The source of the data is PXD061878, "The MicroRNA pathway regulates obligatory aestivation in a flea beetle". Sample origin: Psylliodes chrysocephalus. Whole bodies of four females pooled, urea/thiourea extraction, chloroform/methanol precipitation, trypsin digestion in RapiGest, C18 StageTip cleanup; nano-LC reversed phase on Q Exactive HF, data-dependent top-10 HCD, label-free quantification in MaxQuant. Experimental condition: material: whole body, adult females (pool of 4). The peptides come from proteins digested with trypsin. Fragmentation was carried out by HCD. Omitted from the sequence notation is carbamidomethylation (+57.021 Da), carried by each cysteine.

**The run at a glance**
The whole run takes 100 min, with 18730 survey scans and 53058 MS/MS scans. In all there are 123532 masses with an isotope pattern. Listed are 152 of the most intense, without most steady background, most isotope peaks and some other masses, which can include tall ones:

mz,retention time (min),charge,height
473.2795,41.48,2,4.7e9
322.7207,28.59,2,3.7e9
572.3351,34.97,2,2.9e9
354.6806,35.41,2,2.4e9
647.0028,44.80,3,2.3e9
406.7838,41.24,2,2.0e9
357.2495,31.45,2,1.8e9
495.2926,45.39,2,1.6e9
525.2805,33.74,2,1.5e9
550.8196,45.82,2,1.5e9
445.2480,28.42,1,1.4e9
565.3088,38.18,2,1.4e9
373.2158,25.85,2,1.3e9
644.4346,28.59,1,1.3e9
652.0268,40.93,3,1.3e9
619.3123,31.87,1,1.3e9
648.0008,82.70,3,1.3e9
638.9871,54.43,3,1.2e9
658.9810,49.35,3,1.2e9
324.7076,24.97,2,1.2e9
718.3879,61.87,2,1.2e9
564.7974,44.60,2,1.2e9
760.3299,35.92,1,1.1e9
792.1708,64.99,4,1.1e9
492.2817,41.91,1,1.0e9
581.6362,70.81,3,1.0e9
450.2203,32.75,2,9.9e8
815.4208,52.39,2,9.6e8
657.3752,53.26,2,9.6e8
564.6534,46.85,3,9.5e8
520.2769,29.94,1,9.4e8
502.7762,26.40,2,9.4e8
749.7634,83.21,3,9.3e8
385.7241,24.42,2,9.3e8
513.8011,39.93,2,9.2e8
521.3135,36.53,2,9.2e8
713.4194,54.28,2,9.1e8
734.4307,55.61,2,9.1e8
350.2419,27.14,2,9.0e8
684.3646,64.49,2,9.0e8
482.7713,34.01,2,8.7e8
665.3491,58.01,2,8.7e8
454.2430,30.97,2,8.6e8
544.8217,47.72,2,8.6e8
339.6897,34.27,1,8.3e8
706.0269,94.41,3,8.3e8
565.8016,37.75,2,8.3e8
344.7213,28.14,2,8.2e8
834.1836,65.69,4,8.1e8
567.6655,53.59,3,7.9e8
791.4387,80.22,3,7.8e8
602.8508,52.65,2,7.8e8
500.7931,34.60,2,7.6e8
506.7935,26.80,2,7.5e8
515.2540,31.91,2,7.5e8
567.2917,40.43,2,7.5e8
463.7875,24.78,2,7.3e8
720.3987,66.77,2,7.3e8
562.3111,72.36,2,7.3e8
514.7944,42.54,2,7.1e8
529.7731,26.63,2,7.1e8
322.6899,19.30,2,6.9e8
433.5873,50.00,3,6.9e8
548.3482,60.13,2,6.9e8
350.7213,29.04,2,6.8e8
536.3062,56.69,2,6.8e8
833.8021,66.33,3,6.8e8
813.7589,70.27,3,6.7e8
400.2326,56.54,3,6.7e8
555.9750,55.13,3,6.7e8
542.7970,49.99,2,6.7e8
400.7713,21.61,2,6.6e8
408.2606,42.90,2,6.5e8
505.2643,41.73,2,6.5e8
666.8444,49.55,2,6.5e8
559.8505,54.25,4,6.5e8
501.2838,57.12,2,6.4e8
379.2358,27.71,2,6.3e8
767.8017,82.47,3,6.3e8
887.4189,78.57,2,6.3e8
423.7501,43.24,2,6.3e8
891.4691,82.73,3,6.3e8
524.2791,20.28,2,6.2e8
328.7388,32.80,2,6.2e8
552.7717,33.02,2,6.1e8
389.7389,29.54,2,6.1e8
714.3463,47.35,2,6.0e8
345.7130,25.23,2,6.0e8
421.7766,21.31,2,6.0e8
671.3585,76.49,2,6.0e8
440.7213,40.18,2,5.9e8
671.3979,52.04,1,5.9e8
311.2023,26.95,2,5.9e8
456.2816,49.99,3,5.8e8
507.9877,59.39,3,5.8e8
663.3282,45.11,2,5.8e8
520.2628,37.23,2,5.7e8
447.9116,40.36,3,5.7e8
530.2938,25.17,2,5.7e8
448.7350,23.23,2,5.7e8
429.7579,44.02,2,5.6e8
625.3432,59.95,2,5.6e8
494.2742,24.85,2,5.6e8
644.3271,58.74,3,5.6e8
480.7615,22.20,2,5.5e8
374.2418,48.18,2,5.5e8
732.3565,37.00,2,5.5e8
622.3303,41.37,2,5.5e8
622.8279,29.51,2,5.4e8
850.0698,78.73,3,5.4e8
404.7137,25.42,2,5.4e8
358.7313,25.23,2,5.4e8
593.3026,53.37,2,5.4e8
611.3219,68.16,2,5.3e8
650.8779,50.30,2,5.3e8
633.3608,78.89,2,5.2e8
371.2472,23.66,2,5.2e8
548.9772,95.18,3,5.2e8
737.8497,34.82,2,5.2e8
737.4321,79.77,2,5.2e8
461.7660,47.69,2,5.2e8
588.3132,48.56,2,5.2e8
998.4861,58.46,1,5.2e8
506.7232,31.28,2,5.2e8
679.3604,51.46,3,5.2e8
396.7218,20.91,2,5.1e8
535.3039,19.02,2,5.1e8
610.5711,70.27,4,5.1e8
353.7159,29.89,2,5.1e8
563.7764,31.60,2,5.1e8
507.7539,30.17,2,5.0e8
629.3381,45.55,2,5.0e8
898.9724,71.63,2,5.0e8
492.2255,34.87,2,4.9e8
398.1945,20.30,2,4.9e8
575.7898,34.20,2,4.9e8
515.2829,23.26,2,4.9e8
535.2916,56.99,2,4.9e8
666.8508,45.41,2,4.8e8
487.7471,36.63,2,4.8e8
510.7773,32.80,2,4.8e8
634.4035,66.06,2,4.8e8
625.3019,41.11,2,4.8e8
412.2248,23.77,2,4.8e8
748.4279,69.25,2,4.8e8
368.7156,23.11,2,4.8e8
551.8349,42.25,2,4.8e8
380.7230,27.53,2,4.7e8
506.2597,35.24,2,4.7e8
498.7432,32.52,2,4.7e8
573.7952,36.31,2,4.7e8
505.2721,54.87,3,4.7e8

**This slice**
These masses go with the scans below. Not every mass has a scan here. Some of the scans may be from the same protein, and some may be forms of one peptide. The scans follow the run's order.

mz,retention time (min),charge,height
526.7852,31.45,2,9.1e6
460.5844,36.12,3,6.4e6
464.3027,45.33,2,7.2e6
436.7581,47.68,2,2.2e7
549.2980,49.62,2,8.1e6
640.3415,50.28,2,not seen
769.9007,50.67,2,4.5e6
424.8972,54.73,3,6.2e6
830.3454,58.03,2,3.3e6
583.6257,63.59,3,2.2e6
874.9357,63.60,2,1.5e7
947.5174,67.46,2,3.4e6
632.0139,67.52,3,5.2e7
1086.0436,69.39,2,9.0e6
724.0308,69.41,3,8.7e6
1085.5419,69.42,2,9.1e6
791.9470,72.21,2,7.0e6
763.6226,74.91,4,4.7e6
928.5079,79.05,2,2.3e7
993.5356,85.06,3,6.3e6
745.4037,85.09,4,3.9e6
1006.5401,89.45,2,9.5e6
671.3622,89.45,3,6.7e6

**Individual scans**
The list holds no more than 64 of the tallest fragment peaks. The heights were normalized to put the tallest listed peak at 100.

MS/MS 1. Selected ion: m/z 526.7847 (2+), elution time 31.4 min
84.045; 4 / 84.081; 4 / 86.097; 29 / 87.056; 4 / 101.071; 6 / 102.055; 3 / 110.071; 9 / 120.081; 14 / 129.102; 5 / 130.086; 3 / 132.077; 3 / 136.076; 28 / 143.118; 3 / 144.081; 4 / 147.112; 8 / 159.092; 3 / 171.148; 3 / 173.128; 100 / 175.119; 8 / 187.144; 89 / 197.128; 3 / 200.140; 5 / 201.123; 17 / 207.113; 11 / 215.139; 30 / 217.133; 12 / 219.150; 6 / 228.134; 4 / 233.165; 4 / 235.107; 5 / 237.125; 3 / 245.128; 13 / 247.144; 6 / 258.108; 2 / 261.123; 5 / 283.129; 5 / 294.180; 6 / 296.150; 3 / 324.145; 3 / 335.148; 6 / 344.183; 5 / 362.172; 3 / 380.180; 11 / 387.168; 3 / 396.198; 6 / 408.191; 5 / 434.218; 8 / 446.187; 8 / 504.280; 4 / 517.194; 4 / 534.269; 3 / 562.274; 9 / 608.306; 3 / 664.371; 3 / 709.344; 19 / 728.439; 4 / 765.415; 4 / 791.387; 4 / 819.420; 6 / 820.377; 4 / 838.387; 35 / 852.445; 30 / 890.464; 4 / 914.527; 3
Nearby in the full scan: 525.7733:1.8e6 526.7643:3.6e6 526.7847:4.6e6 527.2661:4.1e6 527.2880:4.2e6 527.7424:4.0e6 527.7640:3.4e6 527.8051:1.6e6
Ions assigned: immonium E-H2O (84.05), immonium K-NH3 (84.08), immonium L/I (86.10), immonium Q (101.07), immonium E (102.06), immonium F (120.08), y1-H2O (129.10), y1-NH3 (130.09), y1 (147.11), a2 (173.13), b2 (201.12), y2 (294.18), internal STQE (446.19), y5 (664.37), y6 (765.42), y7 (852.45)
Proposed sequence: SISTQEIFK [high]

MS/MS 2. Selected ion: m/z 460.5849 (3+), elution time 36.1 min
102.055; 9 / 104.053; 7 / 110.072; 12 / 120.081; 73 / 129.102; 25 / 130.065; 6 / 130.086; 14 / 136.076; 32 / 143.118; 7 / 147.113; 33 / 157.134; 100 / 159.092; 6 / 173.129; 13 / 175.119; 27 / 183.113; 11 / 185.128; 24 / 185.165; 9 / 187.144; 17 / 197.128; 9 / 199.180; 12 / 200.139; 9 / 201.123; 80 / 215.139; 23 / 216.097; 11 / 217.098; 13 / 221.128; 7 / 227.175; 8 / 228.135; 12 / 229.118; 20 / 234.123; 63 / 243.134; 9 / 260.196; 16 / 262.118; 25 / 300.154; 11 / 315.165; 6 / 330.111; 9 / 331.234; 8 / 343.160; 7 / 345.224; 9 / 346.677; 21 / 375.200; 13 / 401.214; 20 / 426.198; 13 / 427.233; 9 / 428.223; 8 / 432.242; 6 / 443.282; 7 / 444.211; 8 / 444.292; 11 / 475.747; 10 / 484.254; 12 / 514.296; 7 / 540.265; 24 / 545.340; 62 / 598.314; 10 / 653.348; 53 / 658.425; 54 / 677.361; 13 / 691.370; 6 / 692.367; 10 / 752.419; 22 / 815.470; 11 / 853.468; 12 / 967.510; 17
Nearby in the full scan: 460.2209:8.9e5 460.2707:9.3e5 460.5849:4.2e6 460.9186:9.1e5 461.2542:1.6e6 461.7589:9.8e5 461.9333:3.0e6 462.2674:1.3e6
Ions assigned: immonium H (110.07), a2 (157.13), y1 (175.12), b2 (185.13), y4-NH3++ (262.12), b3 (300.15), internal NTV (315.17), internal DIN (343.16), y7++ (427.23), internal DINT (444.21), y8-NH3++ (475.75), y8++ (484.25), y4 (540.27), y10++ (598.31), y5 (653.35), y6 (752.42), y7 (853.47), y8 (967.51)
Proposed sequence: AIDINTVLNNHR [high]

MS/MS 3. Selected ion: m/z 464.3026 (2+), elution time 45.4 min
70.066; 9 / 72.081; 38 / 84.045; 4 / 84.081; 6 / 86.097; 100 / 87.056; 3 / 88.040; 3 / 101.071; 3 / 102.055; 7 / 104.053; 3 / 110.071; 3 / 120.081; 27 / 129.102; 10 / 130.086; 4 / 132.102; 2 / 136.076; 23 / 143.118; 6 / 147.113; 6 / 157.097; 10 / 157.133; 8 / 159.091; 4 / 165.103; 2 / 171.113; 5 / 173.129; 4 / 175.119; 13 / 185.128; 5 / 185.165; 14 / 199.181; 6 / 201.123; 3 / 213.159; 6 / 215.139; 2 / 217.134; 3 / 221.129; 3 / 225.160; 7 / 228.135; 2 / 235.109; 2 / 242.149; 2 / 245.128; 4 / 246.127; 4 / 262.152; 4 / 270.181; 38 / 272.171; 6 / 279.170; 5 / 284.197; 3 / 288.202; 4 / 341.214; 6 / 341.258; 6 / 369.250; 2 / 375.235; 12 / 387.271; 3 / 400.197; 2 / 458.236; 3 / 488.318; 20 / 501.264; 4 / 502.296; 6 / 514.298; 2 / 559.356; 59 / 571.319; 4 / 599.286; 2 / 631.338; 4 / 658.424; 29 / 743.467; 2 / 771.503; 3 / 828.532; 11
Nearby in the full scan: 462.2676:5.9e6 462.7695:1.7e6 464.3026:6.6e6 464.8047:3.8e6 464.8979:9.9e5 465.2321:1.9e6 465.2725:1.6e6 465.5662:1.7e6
Ions assigned: immonium V (72.08), immonium L/I (86.10), a2 (129.10), internal GL-CO (143.12), b2 (157.10), internal AI-CO (157.13), internal GL (171.11), internal IS-CO (173.13), y1 (175.12), internal AI (185.13), internal LV-CO (185.17), internal IS (201.12), internal LV (213.16), y2 (262.15), b3 (270.18), internal LVA (284.20), b4 (369.25), y3 (375.24), y4 (488.32), y5 (559.36), y6 (658.42), y7 (771.50), y8 (828.53)
Proposed sequence: VGLVAIISR [medium] or VGIVAIISR [very low]
Likely interfering peptide: FPPGEAYEDVIR, charge 3, m/z 464.90; its peaks: b2 (245.13), y2 (288.20), y3 (387.27), y4 (502.30), b6 (599.29), y5 (631.34)

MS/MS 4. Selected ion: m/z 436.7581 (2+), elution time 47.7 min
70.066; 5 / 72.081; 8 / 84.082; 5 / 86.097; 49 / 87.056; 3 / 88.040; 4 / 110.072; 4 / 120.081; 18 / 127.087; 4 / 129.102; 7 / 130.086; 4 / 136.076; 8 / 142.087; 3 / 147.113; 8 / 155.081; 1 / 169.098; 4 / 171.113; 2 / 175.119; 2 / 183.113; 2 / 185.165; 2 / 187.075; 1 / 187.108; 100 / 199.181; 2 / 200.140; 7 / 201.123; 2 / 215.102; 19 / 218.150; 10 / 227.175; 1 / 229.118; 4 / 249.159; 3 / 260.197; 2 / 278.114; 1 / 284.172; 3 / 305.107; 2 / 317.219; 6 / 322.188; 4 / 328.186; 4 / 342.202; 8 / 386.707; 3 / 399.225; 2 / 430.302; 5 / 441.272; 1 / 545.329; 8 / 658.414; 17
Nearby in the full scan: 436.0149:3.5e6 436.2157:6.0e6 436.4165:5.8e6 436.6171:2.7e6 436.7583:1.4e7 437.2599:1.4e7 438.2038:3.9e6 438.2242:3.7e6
Ions assigned: immonium V (72.08), immonium K-NH3 (84.08), immonium L/I (86.10), a1 (88.04), y1-H2O (129.10), y1-NH3 (130.09), y1 (147.11), internal VA (171.11), a2 (187.11), y2-H2O (200.14), y2-NH3 (201.12), b2 (215.10), y2 (218.15), internal LD (229.12), y3 (317.22), b3 (328.19), internal LDI (342.20), internal DIVA (399.23), y4 (430.30), internal VLDI (441.27), y5 (545.33), y6 (658.41)
Proposed sequence: DVLDIVAK [high]

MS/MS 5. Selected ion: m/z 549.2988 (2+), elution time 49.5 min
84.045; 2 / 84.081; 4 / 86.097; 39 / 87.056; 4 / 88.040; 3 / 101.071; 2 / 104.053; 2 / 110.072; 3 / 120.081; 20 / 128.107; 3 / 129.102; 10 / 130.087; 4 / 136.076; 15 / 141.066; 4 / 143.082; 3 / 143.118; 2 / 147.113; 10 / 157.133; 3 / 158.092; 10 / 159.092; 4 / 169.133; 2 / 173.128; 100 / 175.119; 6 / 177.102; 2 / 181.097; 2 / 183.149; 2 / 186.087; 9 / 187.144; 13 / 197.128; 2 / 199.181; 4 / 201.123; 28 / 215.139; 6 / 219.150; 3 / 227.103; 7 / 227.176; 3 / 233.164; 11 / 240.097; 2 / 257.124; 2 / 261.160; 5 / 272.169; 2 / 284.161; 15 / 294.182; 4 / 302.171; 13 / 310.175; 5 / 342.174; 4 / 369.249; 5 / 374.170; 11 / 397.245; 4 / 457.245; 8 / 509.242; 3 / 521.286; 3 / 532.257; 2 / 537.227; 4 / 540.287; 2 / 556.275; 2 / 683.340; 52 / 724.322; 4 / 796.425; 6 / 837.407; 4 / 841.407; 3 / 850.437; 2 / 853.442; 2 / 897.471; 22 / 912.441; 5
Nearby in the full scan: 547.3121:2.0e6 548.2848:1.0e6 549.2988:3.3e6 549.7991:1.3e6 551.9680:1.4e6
Ions assigned: immonium E-H2O (84.05), immonium K-NH3 (84.08), immonium L/I (86.10), immonium F (120.08), y1-H2O (129.10), y1-NH3 (130.09), immonium Y (136.08), y1 (147.11), a2 (173.13), internal IT-CO (187.14), internal IT-H2O (197.13), b2 (201.12), internal IT (215.14), internal PE (227.10), b3-H2O (284.16), b3 (302.17), y2 (310.18), y5++ (342.17), internal PEF (374.17), b4-H2O (397.25), y3 (457.25), precursor-H2O++ (540.29), y5 (683.34), y6 (796.43), y7 (897.47)
Proposed sequence: SITIPEFYK [high]

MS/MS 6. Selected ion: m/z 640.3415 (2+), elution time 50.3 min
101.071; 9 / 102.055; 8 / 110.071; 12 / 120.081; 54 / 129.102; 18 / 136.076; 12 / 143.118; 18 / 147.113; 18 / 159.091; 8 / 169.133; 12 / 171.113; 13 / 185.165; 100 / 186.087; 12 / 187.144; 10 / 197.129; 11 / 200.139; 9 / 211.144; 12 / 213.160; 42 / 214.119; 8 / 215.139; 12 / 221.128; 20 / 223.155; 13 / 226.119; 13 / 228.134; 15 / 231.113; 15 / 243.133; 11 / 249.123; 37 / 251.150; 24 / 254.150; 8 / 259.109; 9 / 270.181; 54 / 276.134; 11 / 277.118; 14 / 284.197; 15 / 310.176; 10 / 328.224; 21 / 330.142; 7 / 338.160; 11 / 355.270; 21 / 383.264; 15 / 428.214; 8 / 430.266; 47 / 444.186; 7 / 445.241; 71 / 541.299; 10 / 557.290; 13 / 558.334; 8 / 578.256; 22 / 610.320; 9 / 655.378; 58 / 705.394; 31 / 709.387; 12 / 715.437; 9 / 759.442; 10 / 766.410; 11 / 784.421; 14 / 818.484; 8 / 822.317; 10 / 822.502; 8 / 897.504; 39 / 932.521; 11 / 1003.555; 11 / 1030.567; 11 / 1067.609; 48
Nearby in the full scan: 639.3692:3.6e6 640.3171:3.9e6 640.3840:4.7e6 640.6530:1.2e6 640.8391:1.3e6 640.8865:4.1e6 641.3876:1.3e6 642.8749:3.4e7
Ions assigned: immonium Q (101.07), a1 (102.06), immonium F (120.08), y1-H2O (129.10), y1 (147.11), a2 (249.12), b2-H2O (259.11), b2 (277.12), b3-H2O (330.14), y4 (430.27), b4-H2O (444.19), y5-NH3 (541.30), y6 (705.39), y7 (818.48), y8 (932.52), y9 (1003.56)
Proposed sequence: EFANIFQPSVK [fairly high]
Likely interfering peptide: VIGILEPLPSNK, charge 2, m/z 640.38; its peaks: b2 (213.16), b3 (270.18), b4 (383.26), y4 (445.24), y6 (655.38), y7 (784.42), y8 (897.50), y10 (1067.61)

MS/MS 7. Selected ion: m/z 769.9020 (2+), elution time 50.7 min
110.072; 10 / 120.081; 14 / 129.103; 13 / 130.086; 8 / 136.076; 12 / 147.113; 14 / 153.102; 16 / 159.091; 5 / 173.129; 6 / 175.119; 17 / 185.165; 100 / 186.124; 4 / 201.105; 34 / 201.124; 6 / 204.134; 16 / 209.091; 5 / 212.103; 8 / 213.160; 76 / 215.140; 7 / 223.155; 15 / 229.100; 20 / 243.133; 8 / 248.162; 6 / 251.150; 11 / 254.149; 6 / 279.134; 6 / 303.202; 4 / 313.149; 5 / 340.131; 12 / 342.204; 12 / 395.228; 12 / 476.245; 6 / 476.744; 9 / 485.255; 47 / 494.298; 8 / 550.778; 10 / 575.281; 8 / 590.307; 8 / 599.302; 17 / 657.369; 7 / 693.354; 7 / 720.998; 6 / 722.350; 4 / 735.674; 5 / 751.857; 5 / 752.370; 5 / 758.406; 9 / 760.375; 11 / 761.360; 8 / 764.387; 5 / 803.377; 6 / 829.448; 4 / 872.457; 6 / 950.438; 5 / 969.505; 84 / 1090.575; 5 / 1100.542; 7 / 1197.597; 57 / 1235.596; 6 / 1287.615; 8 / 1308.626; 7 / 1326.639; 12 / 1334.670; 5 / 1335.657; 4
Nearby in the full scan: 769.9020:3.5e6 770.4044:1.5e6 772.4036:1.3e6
Ions assigned: immonium F (120.08), y1-H2O (129.10), y1-NH3 (130.09), immonium Y (136.08), y1 (147.11), a2 (185.17), internal PM-CO (201.11), internal PN (212.10), b2 (213.16), internal IE-CO (215.14), internal PM (229.10), internal IE (243.13), y2 (248.16), internal PNT (313.15), b3 (342.20), y3 (395.23), y8-H2O++ (476.25), y8-NH3++ (476.74), y8++ (485.26), y4 (494.30), y9++ (550.78), internal PNTYV (575.28), y10++ (599.30), internal PNTYVF (722.35), y6 (758.41), y7 (872.46), y8 (969.51), y9 (1100.54), y10 (1197.60), y11-H2O (1308.63), y11 (1326.64)
Proposed sequence: VIEPMPNTYVFTK [high]

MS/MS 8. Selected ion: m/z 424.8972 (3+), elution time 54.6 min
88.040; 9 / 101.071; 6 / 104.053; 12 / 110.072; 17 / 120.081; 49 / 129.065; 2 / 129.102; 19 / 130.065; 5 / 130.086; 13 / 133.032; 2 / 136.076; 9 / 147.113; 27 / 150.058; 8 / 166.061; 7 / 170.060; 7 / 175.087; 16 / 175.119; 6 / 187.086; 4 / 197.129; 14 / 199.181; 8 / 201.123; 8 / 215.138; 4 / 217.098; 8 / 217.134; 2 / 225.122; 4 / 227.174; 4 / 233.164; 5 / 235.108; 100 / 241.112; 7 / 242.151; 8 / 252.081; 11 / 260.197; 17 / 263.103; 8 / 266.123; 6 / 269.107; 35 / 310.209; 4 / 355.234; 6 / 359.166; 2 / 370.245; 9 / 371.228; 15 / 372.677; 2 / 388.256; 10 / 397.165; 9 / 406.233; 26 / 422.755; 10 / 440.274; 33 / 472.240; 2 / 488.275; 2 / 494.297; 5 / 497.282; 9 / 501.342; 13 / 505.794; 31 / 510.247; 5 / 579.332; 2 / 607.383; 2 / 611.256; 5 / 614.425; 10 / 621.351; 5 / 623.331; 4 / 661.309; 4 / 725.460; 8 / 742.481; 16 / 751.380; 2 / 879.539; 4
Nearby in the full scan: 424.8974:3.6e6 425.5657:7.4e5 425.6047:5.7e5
Ions assigned: a1 (88.04), immonium Q (101.07), immonium M (104.05), immonium H (110.07), immonium F (120.08), y1-H2O (129.10), y1-NH3 (130.09), y1 (147.11), internal LI-CO (199.18), internal LI (227.17), a2 (235.11), internal MH-CO (241.11), internal QL (242.15), y2 (260.20), b2 (263.10), internal HQ (266.12), internal MH (269.11), internal QLI (355.23), y3-H2O (370.25), y3-NH3 (371.23), y3 (388.26), internal MHQ (397.17), y7++ (440.27), y8-NH3++ (497.28), y4 (501.34), y8++ (505.79), internal MHQL (510.25), y9++ (579.33), y5 (614.43), y6-NH3 (725.46), y6 (742.48), y7 (879.54)
Proposed sequence: DFMHQLIQIK [high]

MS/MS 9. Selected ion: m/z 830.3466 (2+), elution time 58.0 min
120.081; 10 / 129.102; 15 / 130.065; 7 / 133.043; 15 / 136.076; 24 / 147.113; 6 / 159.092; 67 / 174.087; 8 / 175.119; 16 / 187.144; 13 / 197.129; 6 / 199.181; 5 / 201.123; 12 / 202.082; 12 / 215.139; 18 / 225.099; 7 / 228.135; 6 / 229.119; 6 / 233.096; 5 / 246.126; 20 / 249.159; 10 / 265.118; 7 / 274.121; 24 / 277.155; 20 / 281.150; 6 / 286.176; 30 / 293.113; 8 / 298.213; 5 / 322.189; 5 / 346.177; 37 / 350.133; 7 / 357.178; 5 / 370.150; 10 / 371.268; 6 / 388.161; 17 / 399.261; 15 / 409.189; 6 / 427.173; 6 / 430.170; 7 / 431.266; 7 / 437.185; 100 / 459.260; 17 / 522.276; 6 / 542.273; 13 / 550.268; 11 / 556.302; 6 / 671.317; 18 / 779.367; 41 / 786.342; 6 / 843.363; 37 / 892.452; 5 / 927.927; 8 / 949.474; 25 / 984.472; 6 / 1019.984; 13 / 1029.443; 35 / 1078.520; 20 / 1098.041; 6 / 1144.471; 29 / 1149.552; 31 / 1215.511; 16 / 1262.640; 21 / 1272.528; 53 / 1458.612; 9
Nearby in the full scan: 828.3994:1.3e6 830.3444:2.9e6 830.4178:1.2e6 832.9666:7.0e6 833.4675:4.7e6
Ions assigned: immonium F (120.08), immonium Y (136.08), immonium W (159.09), a2 (174.09), y1 (175.12), b2 (202.08), y2 (322.19), internal EGY (350.13), b3-H2O (370.15), b3 (388.16), b4-H2O (427.17), internal WGAD (430.17), y4 (542.27), y5 (671.32), y6 (786.34), y7 (843.36), y8 (1029.44), y9 (1144.47), y10 (1215.51), y11 (1272.53), y12 (1458.61)
Proposed sequence: NSWGADWGDEGYFR [medium]

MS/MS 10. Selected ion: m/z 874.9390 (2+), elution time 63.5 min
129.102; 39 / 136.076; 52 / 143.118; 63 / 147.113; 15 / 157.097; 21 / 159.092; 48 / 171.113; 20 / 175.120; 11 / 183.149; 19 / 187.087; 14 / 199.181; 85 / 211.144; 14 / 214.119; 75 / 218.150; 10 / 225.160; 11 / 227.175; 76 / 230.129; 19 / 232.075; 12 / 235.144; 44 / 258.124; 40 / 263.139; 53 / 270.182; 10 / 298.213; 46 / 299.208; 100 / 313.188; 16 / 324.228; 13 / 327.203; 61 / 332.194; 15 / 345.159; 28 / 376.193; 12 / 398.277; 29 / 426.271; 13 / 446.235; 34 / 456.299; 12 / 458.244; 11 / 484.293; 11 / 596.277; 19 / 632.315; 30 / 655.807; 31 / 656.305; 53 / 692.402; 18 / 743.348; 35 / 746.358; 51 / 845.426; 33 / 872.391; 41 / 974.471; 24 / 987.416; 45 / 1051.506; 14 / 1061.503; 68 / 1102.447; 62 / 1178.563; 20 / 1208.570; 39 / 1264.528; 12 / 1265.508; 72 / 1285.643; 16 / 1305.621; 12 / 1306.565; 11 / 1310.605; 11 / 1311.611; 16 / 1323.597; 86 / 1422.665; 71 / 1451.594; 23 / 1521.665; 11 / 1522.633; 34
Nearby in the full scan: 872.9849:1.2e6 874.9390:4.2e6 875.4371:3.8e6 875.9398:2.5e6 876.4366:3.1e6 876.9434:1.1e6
Ions assigned: a2 (129.10), y1 (147.11), b2 (157.10), immonium W (159.09), b3 (214.12), y2 (218.15), internal VGI (270.18), a4 (299.21), b4 (327.20), y3 (332.19), a5 (398.28), b5 (426.27), y4 (446.24), y10-NH3++ (596.28), y5 (632.32), y6 (746.36), y7 (845.43), y8 (974.47), y9 (1061.50), y10 (1208.57), y11-NH3 (1306.57), y11 (1323.60), y12 (1422.67)
Proposed sequence: GVGIVDFSEVNWNNAK [fairly high]

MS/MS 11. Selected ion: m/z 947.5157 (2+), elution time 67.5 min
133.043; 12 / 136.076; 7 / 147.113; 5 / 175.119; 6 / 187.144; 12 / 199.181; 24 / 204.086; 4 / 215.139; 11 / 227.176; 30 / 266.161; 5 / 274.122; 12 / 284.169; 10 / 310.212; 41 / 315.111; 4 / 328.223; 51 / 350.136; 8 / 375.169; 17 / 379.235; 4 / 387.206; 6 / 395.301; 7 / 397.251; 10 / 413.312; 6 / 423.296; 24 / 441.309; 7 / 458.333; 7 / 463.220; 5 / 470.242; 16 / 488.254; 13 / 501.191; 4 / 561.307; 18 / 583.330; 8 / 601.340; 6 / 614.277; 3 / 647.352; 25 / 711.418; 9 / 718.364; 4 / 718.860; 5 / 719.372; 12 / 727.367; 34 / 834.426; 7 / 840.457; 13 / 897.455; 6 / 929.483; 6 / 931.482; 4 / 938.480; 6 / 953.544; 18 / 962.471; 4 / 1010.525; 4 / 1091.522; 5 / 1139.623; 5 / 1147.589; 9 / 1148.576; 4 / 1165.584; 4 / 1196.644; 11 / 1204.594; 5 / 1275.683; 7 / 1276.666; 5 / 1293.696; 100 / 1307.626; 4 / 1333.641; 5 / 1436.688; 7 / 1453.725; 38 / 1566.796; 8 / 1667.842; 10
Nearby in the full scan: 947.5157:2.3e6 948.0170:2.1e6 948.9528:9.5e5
Ions assigned: immonium C(cam) (133.04), y1 (147.11), internal IT-CO (187.14), a2 (199.18), internal IT (215.14), b2 (227.18), y2-H2O (266.16), internal IC (274.12), y2 (284.17), b3-H2O (310.21), internal CPG (315.11), b3 (328.22), internal TIC (375.17), y3 (397.25), a4 (413.31), b4-H2O (423.30), b4 (441.31), internal ITIC (488.25), internal CPGW (501.19), y9-H2O++ (561.31), b5-H2O (583.33), b5 (601.34), y11++ (647.35), y6 (711.42), y12-H2O++ (718.36), y12-NH3++ (718.86), y12++ (727.37), y14++ (834.43), y7 (840.46), y8 (953.54), y9 (1139.62), y10 (1196.64), y11-H2O (1275.68), y11-NH3 (1276.67), y11 (1293.70), y12-NH3 (1436.69), y12 (1453.73), y13 (1566.80), y14 (1667.84)
Proposed sequence: LITICPGWIESNILHK [high]

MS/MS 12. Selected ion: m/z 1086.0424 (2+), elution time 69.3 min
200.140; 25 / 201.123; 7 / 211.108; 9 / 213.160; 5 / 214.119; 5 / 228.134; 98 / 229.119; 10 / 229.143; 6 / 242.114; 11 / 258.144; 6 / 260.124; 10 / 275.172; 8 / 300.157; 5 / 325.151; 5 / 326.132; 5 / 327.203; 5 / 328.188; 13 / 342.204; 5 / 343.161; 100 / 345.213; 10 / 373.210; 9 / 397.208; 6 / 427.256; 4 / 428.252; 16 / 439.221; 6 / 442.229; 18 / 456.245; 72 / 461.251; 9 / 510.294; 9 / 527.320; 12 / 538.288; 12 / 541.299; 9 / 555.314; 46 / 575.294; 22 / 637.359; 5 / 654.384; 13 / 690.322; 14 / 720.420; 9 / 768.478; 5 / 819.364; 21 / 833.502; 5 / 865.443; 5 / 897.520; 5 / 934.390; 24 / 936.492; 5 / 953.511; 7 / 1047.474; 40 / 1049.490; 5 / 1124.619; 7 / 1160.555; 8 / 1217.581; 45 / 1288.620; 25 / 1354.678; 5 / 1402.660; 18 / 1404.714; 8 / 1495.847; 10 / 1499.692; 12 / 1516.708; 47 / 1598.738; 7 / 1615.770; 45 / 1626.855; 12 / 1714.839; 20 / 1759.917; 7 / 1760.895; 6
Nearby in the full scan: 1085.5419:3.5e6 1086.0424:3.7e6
Ions assigned: a2 (200.14), internal LD-CO (201.12), b2-NH3 (211.11), internal IV (213.16), internal VN (214.12), b2 (228.13), internal LD (229.12), y2-NH3 (258.14), y2 (275.17), b3-H2O (325.15), b3-NH3 (326.13), internal DIV (328.19), internal LDI (342.20), b3 (343.16), internal DIVV (427.26), a4 (428.25), b4-NH3 (439.22), b4 (456.25), y3 (461.25), a5 (527.32), b5-NH3 (538.29), b5 (555.31), y4 (575.29), b6-NH3 (637.36), b6 (654.38), y5 (690.32), y6 (819.36), b8-NH3 (865.44), y7 (934.39), b9 (953.51), y8 (1047.47), y9 (1160.56), y10 (1217.58), y11 (1288.62), y12 (1402.66), y13 (1516.71), y14-NH3 (1598.74), y14 (1615.77), y15 (1714.84)
Proposed sequence: NLDIVVNNAGILDEDNWQK via the M+1 peak [high]

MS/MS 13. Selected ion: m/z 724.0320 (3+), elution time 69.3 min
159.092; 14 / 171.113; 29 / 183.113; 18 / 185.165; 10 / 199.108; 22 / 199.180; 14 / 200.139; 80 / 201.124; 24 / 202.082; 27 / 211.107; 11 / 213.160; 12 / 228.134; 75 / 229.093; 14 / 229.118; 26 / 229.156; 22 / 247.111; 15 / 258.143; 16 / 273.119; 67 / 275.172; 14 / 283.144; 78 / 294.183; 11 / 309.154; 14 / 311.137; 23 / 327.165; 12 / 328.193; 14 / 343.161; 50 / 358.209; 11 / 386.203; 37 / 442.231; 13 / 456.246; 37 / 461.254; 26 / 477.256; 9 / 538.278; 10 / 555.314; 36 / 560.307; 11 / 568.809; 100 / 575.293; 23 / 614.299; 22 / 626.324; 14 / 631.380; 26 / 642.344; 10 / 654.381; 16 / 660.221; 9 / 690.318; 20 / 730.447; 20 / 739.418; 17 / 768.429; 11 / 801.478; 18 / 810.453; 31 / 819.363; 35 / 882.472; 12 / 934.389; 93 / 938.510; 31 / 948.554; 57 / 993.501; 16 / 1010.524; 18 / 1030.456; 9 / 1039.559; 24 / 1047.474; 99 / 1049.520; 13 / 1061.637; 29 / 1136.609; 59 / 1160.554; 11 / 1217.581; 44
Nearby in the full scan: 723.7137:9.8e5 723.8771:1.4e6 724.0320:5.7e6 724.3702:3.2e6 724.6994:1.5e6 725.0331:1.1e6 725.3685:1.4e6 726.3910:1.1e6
Ions assigned: immonium W (159.09), internal GI (171.11), internal IV-CO (185.17), a2 (200.14), internal LD-CO (201.12), b2-NH3 (211.11), internal IV (213.16), b2 (228.13), internal NN (229.09), internal LD (229.12), y2-NH3 (258.14), y2 (275.17), b3 (343.16), b4 (456.25), y3 (461.25), b5 (555.31), y4 (575.29), b6 (654.38), y5 (690.32), b7 (768.43), y6 (819.36), b8 (882.47), y7 (934.39), b10-NH3 (993.50), b10 (1010.52), y8-NH3 (1030.46), y8 (1047.47), y9 (1160.55), y10 (1217.58)
Proposed sequence: NLDIVVNNAGILDEDNWQK [high]
Likely interfering peptide: SNALIFAVGLSNLK, charge 2, m/z 723.92; its peaks: b2 (202.08), b3 (273.12), b4 (386.20), y6 (631.38), y7 (730.45), y8 (801.48), y9 (948.55), y10 (1061.64)

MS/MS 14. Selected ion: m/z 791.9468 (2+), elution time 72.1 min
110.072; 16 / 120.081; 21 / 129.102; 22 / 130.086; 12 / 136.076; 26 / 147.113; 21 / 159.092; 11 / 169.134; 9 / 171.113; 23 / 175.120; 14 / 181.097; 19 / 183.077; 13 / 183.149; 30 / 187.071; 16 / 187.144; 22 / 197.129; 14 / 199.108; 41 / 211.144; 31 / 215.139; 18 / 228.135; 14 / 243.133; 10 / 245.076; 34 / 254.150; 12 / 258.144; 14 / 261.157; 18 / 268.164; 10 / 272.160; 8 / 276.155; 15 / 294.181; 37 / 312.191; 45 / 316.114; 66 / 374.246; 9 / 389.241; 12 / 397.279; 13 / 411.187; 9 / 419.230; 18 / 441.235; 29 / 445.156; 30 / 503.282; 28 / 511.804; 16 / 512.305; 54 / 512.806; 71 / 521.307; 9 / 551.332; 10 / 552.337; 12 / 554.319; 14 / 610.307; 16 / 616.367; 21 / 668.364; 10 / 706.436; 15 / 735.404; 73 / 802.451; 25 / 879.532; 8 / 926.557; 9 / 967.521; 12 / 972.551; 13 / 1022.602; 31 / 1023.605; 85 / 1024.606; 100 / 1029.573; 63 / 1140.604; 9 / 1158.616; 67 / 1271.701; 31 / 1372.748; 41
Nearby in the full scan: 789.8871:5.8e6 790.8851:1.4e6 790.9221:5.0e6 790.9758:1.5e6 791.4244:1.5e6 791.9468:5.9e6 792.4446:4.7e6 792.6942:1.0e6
Ions assigned: y1-H2O (129.10), y1-NH3 (130.09), y1 (147.11), immonium W (159.09), a2 (183.15), b2 (211.14), internal GGL (228.14), y2-H2O (258.14), y2 (276.16), b3-H2O (294.18), b3 (312.19), y3 (389.24), internal PTIE (441.24), y4 (503.28), b5 (554.32), y5 (616.37), b7 (668.36), y13++ (735.40), y6 (802.45), b9 (967.52), y8 (972.55), y9 (1029.57), y10-H2O (1140.60), y10 (1158.62), y11 (1271.70), y12 (1372.75)
Proposed sequence: IPTIEGGLWLNLEK [high]

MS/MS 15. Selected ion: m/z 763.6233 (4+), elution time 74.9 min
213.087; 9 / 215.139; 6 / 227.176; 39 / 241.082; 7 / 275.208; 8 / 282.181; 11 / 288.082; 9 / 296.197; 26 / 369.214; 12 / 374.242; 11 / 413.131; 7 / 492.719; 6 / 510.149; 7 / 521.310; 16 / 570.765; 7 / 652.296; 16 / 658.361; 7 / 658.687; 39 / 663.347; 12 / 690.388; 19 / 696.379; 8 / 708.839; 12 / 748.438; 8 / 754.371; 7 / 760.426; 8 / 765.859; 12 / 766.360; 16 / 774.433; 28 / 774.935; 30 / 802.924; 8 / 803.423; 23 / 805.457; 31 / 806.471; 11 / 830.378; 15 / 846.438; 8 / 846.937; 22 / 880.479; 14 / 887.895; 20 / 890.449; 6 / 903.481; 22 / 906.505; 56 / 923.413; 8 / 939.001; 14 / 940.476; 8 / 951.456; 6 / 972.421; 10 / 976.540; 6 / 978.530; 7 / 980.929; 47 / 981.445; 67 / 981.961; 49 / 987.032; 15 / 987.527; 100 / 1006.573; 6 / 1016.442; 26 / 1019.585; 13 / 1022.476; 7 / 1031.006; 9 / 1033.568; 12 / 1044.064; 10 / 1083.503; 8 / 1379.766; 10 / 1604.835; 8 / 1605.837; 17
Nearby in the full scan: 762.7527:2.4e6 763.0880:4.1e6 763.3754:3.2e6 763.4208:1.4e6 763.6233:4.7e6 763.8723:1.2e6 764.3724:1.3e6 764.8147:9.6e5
Ions assigned: y3 (374.24), b8++ (492.72), y4 (521.31), b10++ (570.77), b11++ (652.30), b12++ (708.84), y6 (748.44), b13++ (765.86), b13++ iso1 (766.36), y7 (805.46), b14++ (830.38), b15++ (887.90), y8 (906.51), b16++ (923.41), b17-NH3++ (972.42), b17++ (980.93), b18++ (1016.44), y9 (1019.59), b9 (1083.50)
Proposed sequence: DFSHFVNHVGYINEDADAITGNLFNLK via the M+1 peak [high]

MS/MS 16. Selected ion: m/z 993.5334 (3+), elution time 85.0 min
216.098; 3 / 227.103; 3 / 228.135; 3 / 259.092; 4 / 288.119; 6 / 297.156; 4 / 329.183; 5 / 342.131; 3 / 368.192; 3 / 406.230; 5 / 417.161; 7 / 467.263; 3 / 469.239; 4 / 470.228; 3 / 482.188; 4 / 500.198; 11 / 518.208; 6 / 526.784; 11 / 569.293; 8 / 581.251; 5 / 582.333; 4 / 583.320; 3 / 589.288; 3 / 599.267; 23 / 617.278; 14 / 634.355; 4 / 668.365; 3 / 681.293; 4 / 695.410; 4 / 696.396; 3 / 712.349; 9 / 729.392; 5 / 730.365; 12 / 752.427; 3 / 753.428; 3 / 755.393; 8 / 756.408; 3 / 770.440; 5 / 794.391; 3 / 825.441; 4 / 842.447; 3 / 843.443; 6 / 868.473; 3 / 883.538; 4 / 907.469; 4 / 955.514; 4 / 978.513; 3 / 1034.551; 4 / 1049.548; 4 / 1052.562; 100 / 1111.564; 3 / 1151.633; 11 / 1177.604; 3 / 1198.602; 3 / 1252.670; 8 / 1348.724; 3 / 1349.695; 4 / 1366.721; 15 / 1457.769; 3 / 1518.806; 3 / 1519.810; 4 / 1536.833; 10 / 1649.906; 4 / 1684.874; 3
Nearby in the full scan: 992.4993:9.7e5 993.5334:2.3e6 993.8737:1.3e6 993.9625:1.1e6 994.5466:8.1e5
Ions assigned: internal NT (216.10), internal IN (228.14), internal EE (259.09), b3 (288.12), internal INT (329.18), y4 (406.23), b4 (417.16), b5-H2O (500.20), b5 (518.21), y10++ (526.78), y5 (569.29), b6-H2O (599.27), b6 (617.28), y6 (668.37), b7-H2O (712.35), b7 (730.37), y7 (755.39), b8-H2O (825.44), b8 (843.44), y8 (868.47), y9 (955.51), y10-H2O (1034.55), y10 (1052.56), b11-H2O (1111.56), y11 (1151.63), b12-H2O (1198.60), y12 (1252.67), y13-H2O (1348.72), y13-NH3 (1349.70), y13 (1366.72), y15-H2O (1518.81), y15-NH3 (1519.81), y15 (1536.83), y16 (1649.91)
Proposed sequence: SAEETVIINTASILGINTVPSLSVYSATK [high]

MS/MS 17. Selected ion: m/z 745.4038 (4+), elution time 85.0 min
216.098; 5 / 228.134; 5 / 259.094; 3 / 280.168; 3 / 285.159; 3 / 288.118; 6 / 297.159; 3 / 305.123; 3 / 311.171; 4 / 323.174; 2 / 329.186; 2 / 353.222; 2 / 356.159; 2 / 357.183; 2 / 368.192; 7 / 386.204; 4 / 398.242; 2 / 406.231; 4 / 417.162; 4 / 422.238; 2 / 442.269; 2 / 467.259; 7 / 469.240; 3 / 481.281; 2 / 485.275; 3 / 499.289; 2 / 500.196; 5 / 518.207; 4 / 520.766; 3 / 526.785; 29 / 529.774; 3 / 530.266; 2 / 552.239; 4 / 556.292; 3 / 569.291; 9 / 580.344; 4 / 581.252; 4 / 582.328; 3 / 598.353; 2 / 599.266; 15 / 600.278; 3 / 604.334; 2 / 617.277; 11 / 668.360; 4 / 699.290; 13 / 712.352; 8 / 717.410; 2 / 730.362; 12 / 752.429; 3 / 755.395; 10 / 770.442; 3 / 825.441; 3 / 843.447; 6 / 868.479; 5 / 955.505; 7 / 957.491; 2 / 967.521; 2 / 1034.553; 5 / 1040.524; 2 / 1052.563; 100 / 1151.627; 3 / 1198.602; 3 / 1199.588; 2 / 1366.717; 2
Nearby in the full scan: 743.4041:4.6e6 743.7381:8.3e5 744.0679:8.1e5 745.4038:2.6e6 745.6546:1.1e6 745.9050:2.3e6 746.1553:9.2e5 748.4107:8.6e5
The same neutral mass as scan 16, at another charge and at about the same time. Shared peaks include scan 16's y6, y7, y8, y9, y10, y10++, y11 and y13.
Ions assigned: internal NT (216.10), internal IN (228.13), internal EE (259.09), b3 (288.12), internal GINT (386.20), internal LGIN (398.24), y4 (406.23), b4 (417.16), internal IINT (442.27), b5-H2O (500.20), b5 (518.21), y10++ (526.79), y5 (569.29), b6-H2O (599.27), b6 (617.28), y6 (668.36), b7-H2O (712.35), b7 (730.36), y7 (755.40), b8-H2O (825.44), b8 (843.45), y8 (868.48), y9 (955.51), b9 (957.49), y10-H2O (1034.55), b10-H2O (1040.52), y10 (1052.56), y11 (1151.63), b12-H2O (1198.60), b12-NH3 (1199.59), y13 (1366.72)
Proposed sequence: SAEETVIINTASILGINTVPSLSVYSATK [high]

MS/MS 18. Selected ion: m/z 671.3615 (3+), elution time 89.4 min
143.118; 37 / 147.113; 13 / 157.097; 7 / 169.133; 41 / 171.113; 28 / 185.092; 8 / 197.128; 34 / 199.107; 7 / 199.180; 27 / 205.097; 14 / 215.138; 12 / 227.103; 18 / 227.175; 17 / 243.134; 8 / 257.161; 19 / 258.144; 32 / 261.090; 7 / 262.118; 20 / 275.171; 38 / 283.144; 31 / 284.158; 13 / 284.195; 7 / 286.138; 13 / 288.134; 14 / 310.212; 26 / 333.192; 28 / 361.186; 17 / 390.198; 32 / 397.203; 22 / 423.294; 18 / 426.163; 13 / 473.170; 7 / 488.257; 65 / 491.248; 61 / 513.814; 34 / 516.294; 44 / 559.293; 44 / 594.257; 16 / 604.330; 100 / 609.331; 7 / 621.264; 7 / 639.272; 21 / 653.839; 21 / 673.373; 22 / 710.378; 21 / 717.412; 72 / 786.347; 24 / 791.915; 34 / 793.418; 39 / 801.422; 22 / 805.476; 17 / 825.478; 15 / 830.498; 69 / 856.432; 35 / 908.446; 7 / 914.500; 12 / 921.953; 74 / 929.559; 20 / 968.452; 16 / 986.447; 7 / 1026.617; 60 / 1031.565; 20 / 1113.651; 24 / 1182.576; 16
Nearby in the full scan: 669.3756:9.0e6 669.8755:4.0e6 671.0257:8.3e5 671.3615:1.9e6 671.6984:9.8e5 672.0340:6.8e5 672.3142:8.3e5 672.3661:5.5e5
Ions assigned: y1 (147.11), internal GV (157.10), internal PV-CO (169.13), internal SP (185.09), internal PV (197.13), internal LI-CO (199.18), b2 (205.10), internal LT (215.14), internal LI (227.18), y2-H2O (257.16), y2-NH3 (258.14), b3 (262.12), y2 (275.17), internal SPV (284.16), internal PVL (310.21), a4 (333.19), b4 (361.19), y3 (390.20), internal PVLI (423.29), internal YDF (426.16), y4 (491.25), y9++ (513.81), y5 (604.33), b6-H2O (621.26), b6 (639.27), y6 (717.41), b7 (786.35), y7 (830.50), y8 (929.56), b9-H2O (968.45), y9 (1026.62), y10 (1113.65), b11 (1182.58)
Proposed sequence: FGGVYDFLSPVLILTDQK [high]

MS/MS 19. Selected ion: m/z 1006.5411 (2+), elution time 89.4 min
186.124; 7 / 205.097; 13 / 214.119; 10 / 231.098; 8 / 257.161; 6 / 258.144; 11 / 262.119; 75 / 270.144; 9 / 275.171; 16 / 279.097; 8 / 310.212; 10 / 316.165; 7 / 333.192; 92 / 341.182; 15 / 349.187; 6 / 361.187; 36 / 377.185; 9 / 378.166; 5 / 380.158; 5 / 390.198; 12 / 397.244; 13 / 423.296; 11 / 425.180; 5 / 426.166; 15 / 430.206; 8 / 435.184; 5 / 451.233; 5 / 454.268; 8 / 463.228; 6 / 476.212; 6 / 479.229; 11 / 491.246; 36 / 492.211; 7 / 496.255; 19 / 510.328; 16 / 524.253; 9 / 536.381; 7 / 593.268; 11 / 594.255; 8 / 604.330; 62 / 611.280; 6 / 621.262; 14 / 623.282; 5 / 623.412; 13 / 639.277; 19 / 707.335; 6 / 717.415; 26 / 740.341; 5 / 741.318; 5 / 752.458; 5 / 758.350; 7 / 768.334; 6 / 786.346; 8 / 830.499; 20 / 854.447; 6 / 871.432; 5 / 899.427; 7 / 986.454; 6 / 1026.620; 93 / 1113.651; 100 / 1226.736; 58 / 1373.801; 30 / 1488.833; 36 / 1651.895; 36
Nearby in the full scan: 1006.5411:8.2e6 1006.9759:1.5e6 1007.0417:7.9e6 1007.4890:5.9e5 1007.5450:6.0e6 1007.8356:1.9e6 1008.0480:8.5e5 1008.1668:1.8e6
Same neutral mass as scan 18, in a different charge state and at about the same time. Shared peaks include that scan's y2, y3, y4, y5, y6, y7, y9 and y10.
Ions assigned: b2 (205.10), internal GGV (214.12), y2-H2O (257.16), y2-NH3 (258.14), b3 (262.12), y2 (275.17), internal YD (279.10), internal PVL (310.21), a4 (333.19), b4 (361.19), internal VYD (378.17), y3 (390.20), internal LSPV (397.24), internal PVLI (423.30), internal YDF (426.17), internal GVYD (435.18), y4 (491.25), a5 (496.26), b5 (524.25), internal PVLIL (536.38), y5 (604.33), a6 (611.28), b6-H2O (621.26), b6 (639.28), y6 (717.42), a7 (758.35), b7-H2O (768.33), b7 (786.35), y7 (830.50), a8 (871.43), b8 (899.43), b9 (986.45), y9 (1026.62), y10 (1113.65), y11 (1226.74), y12 (1373.80), y13 (1488.83), y14 (1651.90)
Proposed sequence: FGGVYDFLSPVLILTDQK [high]

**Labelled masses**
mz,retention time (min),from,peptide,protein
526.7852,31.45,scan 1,SISTQEIFK,Alcohol dehydrogenase (A0A9P0GIU0)
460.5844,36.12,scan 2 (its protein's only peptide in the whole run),AIDINTVLNNHR,Uncharacterized protein (A0A9P0GBT7) (rests on one peptide)
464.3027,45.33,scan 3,VGLVAIISR (I or L uncertain),Cytochrome P450 (A0A9P0CZS2)
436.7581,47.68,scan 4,DVLDIVAK,Alcohol dehydrogenase (A0A9P0GIU0)
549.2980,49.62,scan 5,SITIPEFYK,Fatty acyl-CoA reductase (A0A9P0CHH5)
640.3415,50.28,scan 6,EFANIFQPSVK,Cytochrome P450 (A0A9P0CZS2)
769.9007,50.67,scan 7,VIEPMPNTYVFTK,Fatty acyl-CoA reductase (A0A9P0CHH5)
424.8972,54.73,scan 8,DFMHQLIQIK,Cytochrome P450 (A0A9P0CZS2)
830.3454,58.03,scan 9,NSWGADWGDEGYFR (uncertain),-
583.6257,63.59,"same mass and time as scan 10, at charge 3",GVGIVDFSEVNWNNAK,Alcohol dehydrogenase (A0A9P0GIU0)
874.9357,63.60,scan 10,GVGIVDFSEVNWNNAK,Alcohol dehydrogenase (A0A9P0GIU0)
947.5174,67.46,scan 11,LITICPGWIESNILHK,Alcohol dehydrogenase (A0A9P0GIU0)
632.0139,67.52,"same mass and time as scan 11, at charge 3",LITICPGWIESNILHK,Alcohol dehydrogenase (A0A9P0GIU0)
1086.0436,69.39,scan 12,NLDIVVNNAGILDEDNWQK via the M+1 peak,Alcohol dehydrogenase (A0A9P0GIU0)
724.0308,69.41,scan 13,NLDIVVNNAGILDEDNWQK,Alcohol dehydrogenase (A0A9P0GIU0)
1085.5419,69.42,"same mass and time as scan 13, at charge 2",NLDIVVNNAGILDEDNWQK,Alcohol dehydrogenase (A0A9P0GIU0)
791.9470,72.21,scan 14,IPTIEGGLWLNLEK,Cytochrome P450 (A0A9P0CZS2)
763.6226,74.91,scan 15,DFSHFVNHVGYINEDADAITGNLFNLK via the M+1 peak,Cytochrome P450 (A0A9P0CZS2)
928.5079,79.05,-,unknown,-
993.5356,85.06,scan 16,SAEETVIINTASILGINTVPSLSVYSATK,Alcohol dehydrogenase (A0A9P0GIU0)
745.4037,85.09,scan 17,SAEETVIINTASILGINTVPSLSVYSATK,Alcohol dehydrogenase (A0A9P0GIU0)
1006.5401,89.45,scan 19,FGGVYDFLSPVLILTDQK,Cytochrome P450 (A0A9P0CZS2)
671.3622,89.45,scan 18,FGGVYDFLSPVLILTDQK,Cytochrome P450 (A0A9P0CZS2)

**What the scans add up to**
- Scans 1, 4, 10, 11, 12, 13, 16 and 17: 6 peptides of Alcohol dehydrogenase (PSYICH_LOCUS13009, A0A9P0GIU0). These scans cover residues 33-48, 85-103, 129-157, 166-174, 180-195 and 199-206 of its 217 residues.
- Scans 3, 6, 8, 14, 15, 18 and 19: 6 peptides of Cytochrome P450 (PSYICH_LOCUS12039, A0A9P0CZS2). These scans cover residues 73-90, 99-125, 209-219, 271-280, 467-475 and 495-508 of its 509 residues.
- Scans 5 and 7: 2 peptides of Fatty acyl-CoA reductase (PSYICH_LOCUS503, A0A9P0CHH5). These scans cover residues 6-14 and 539-551 of its 858 residues.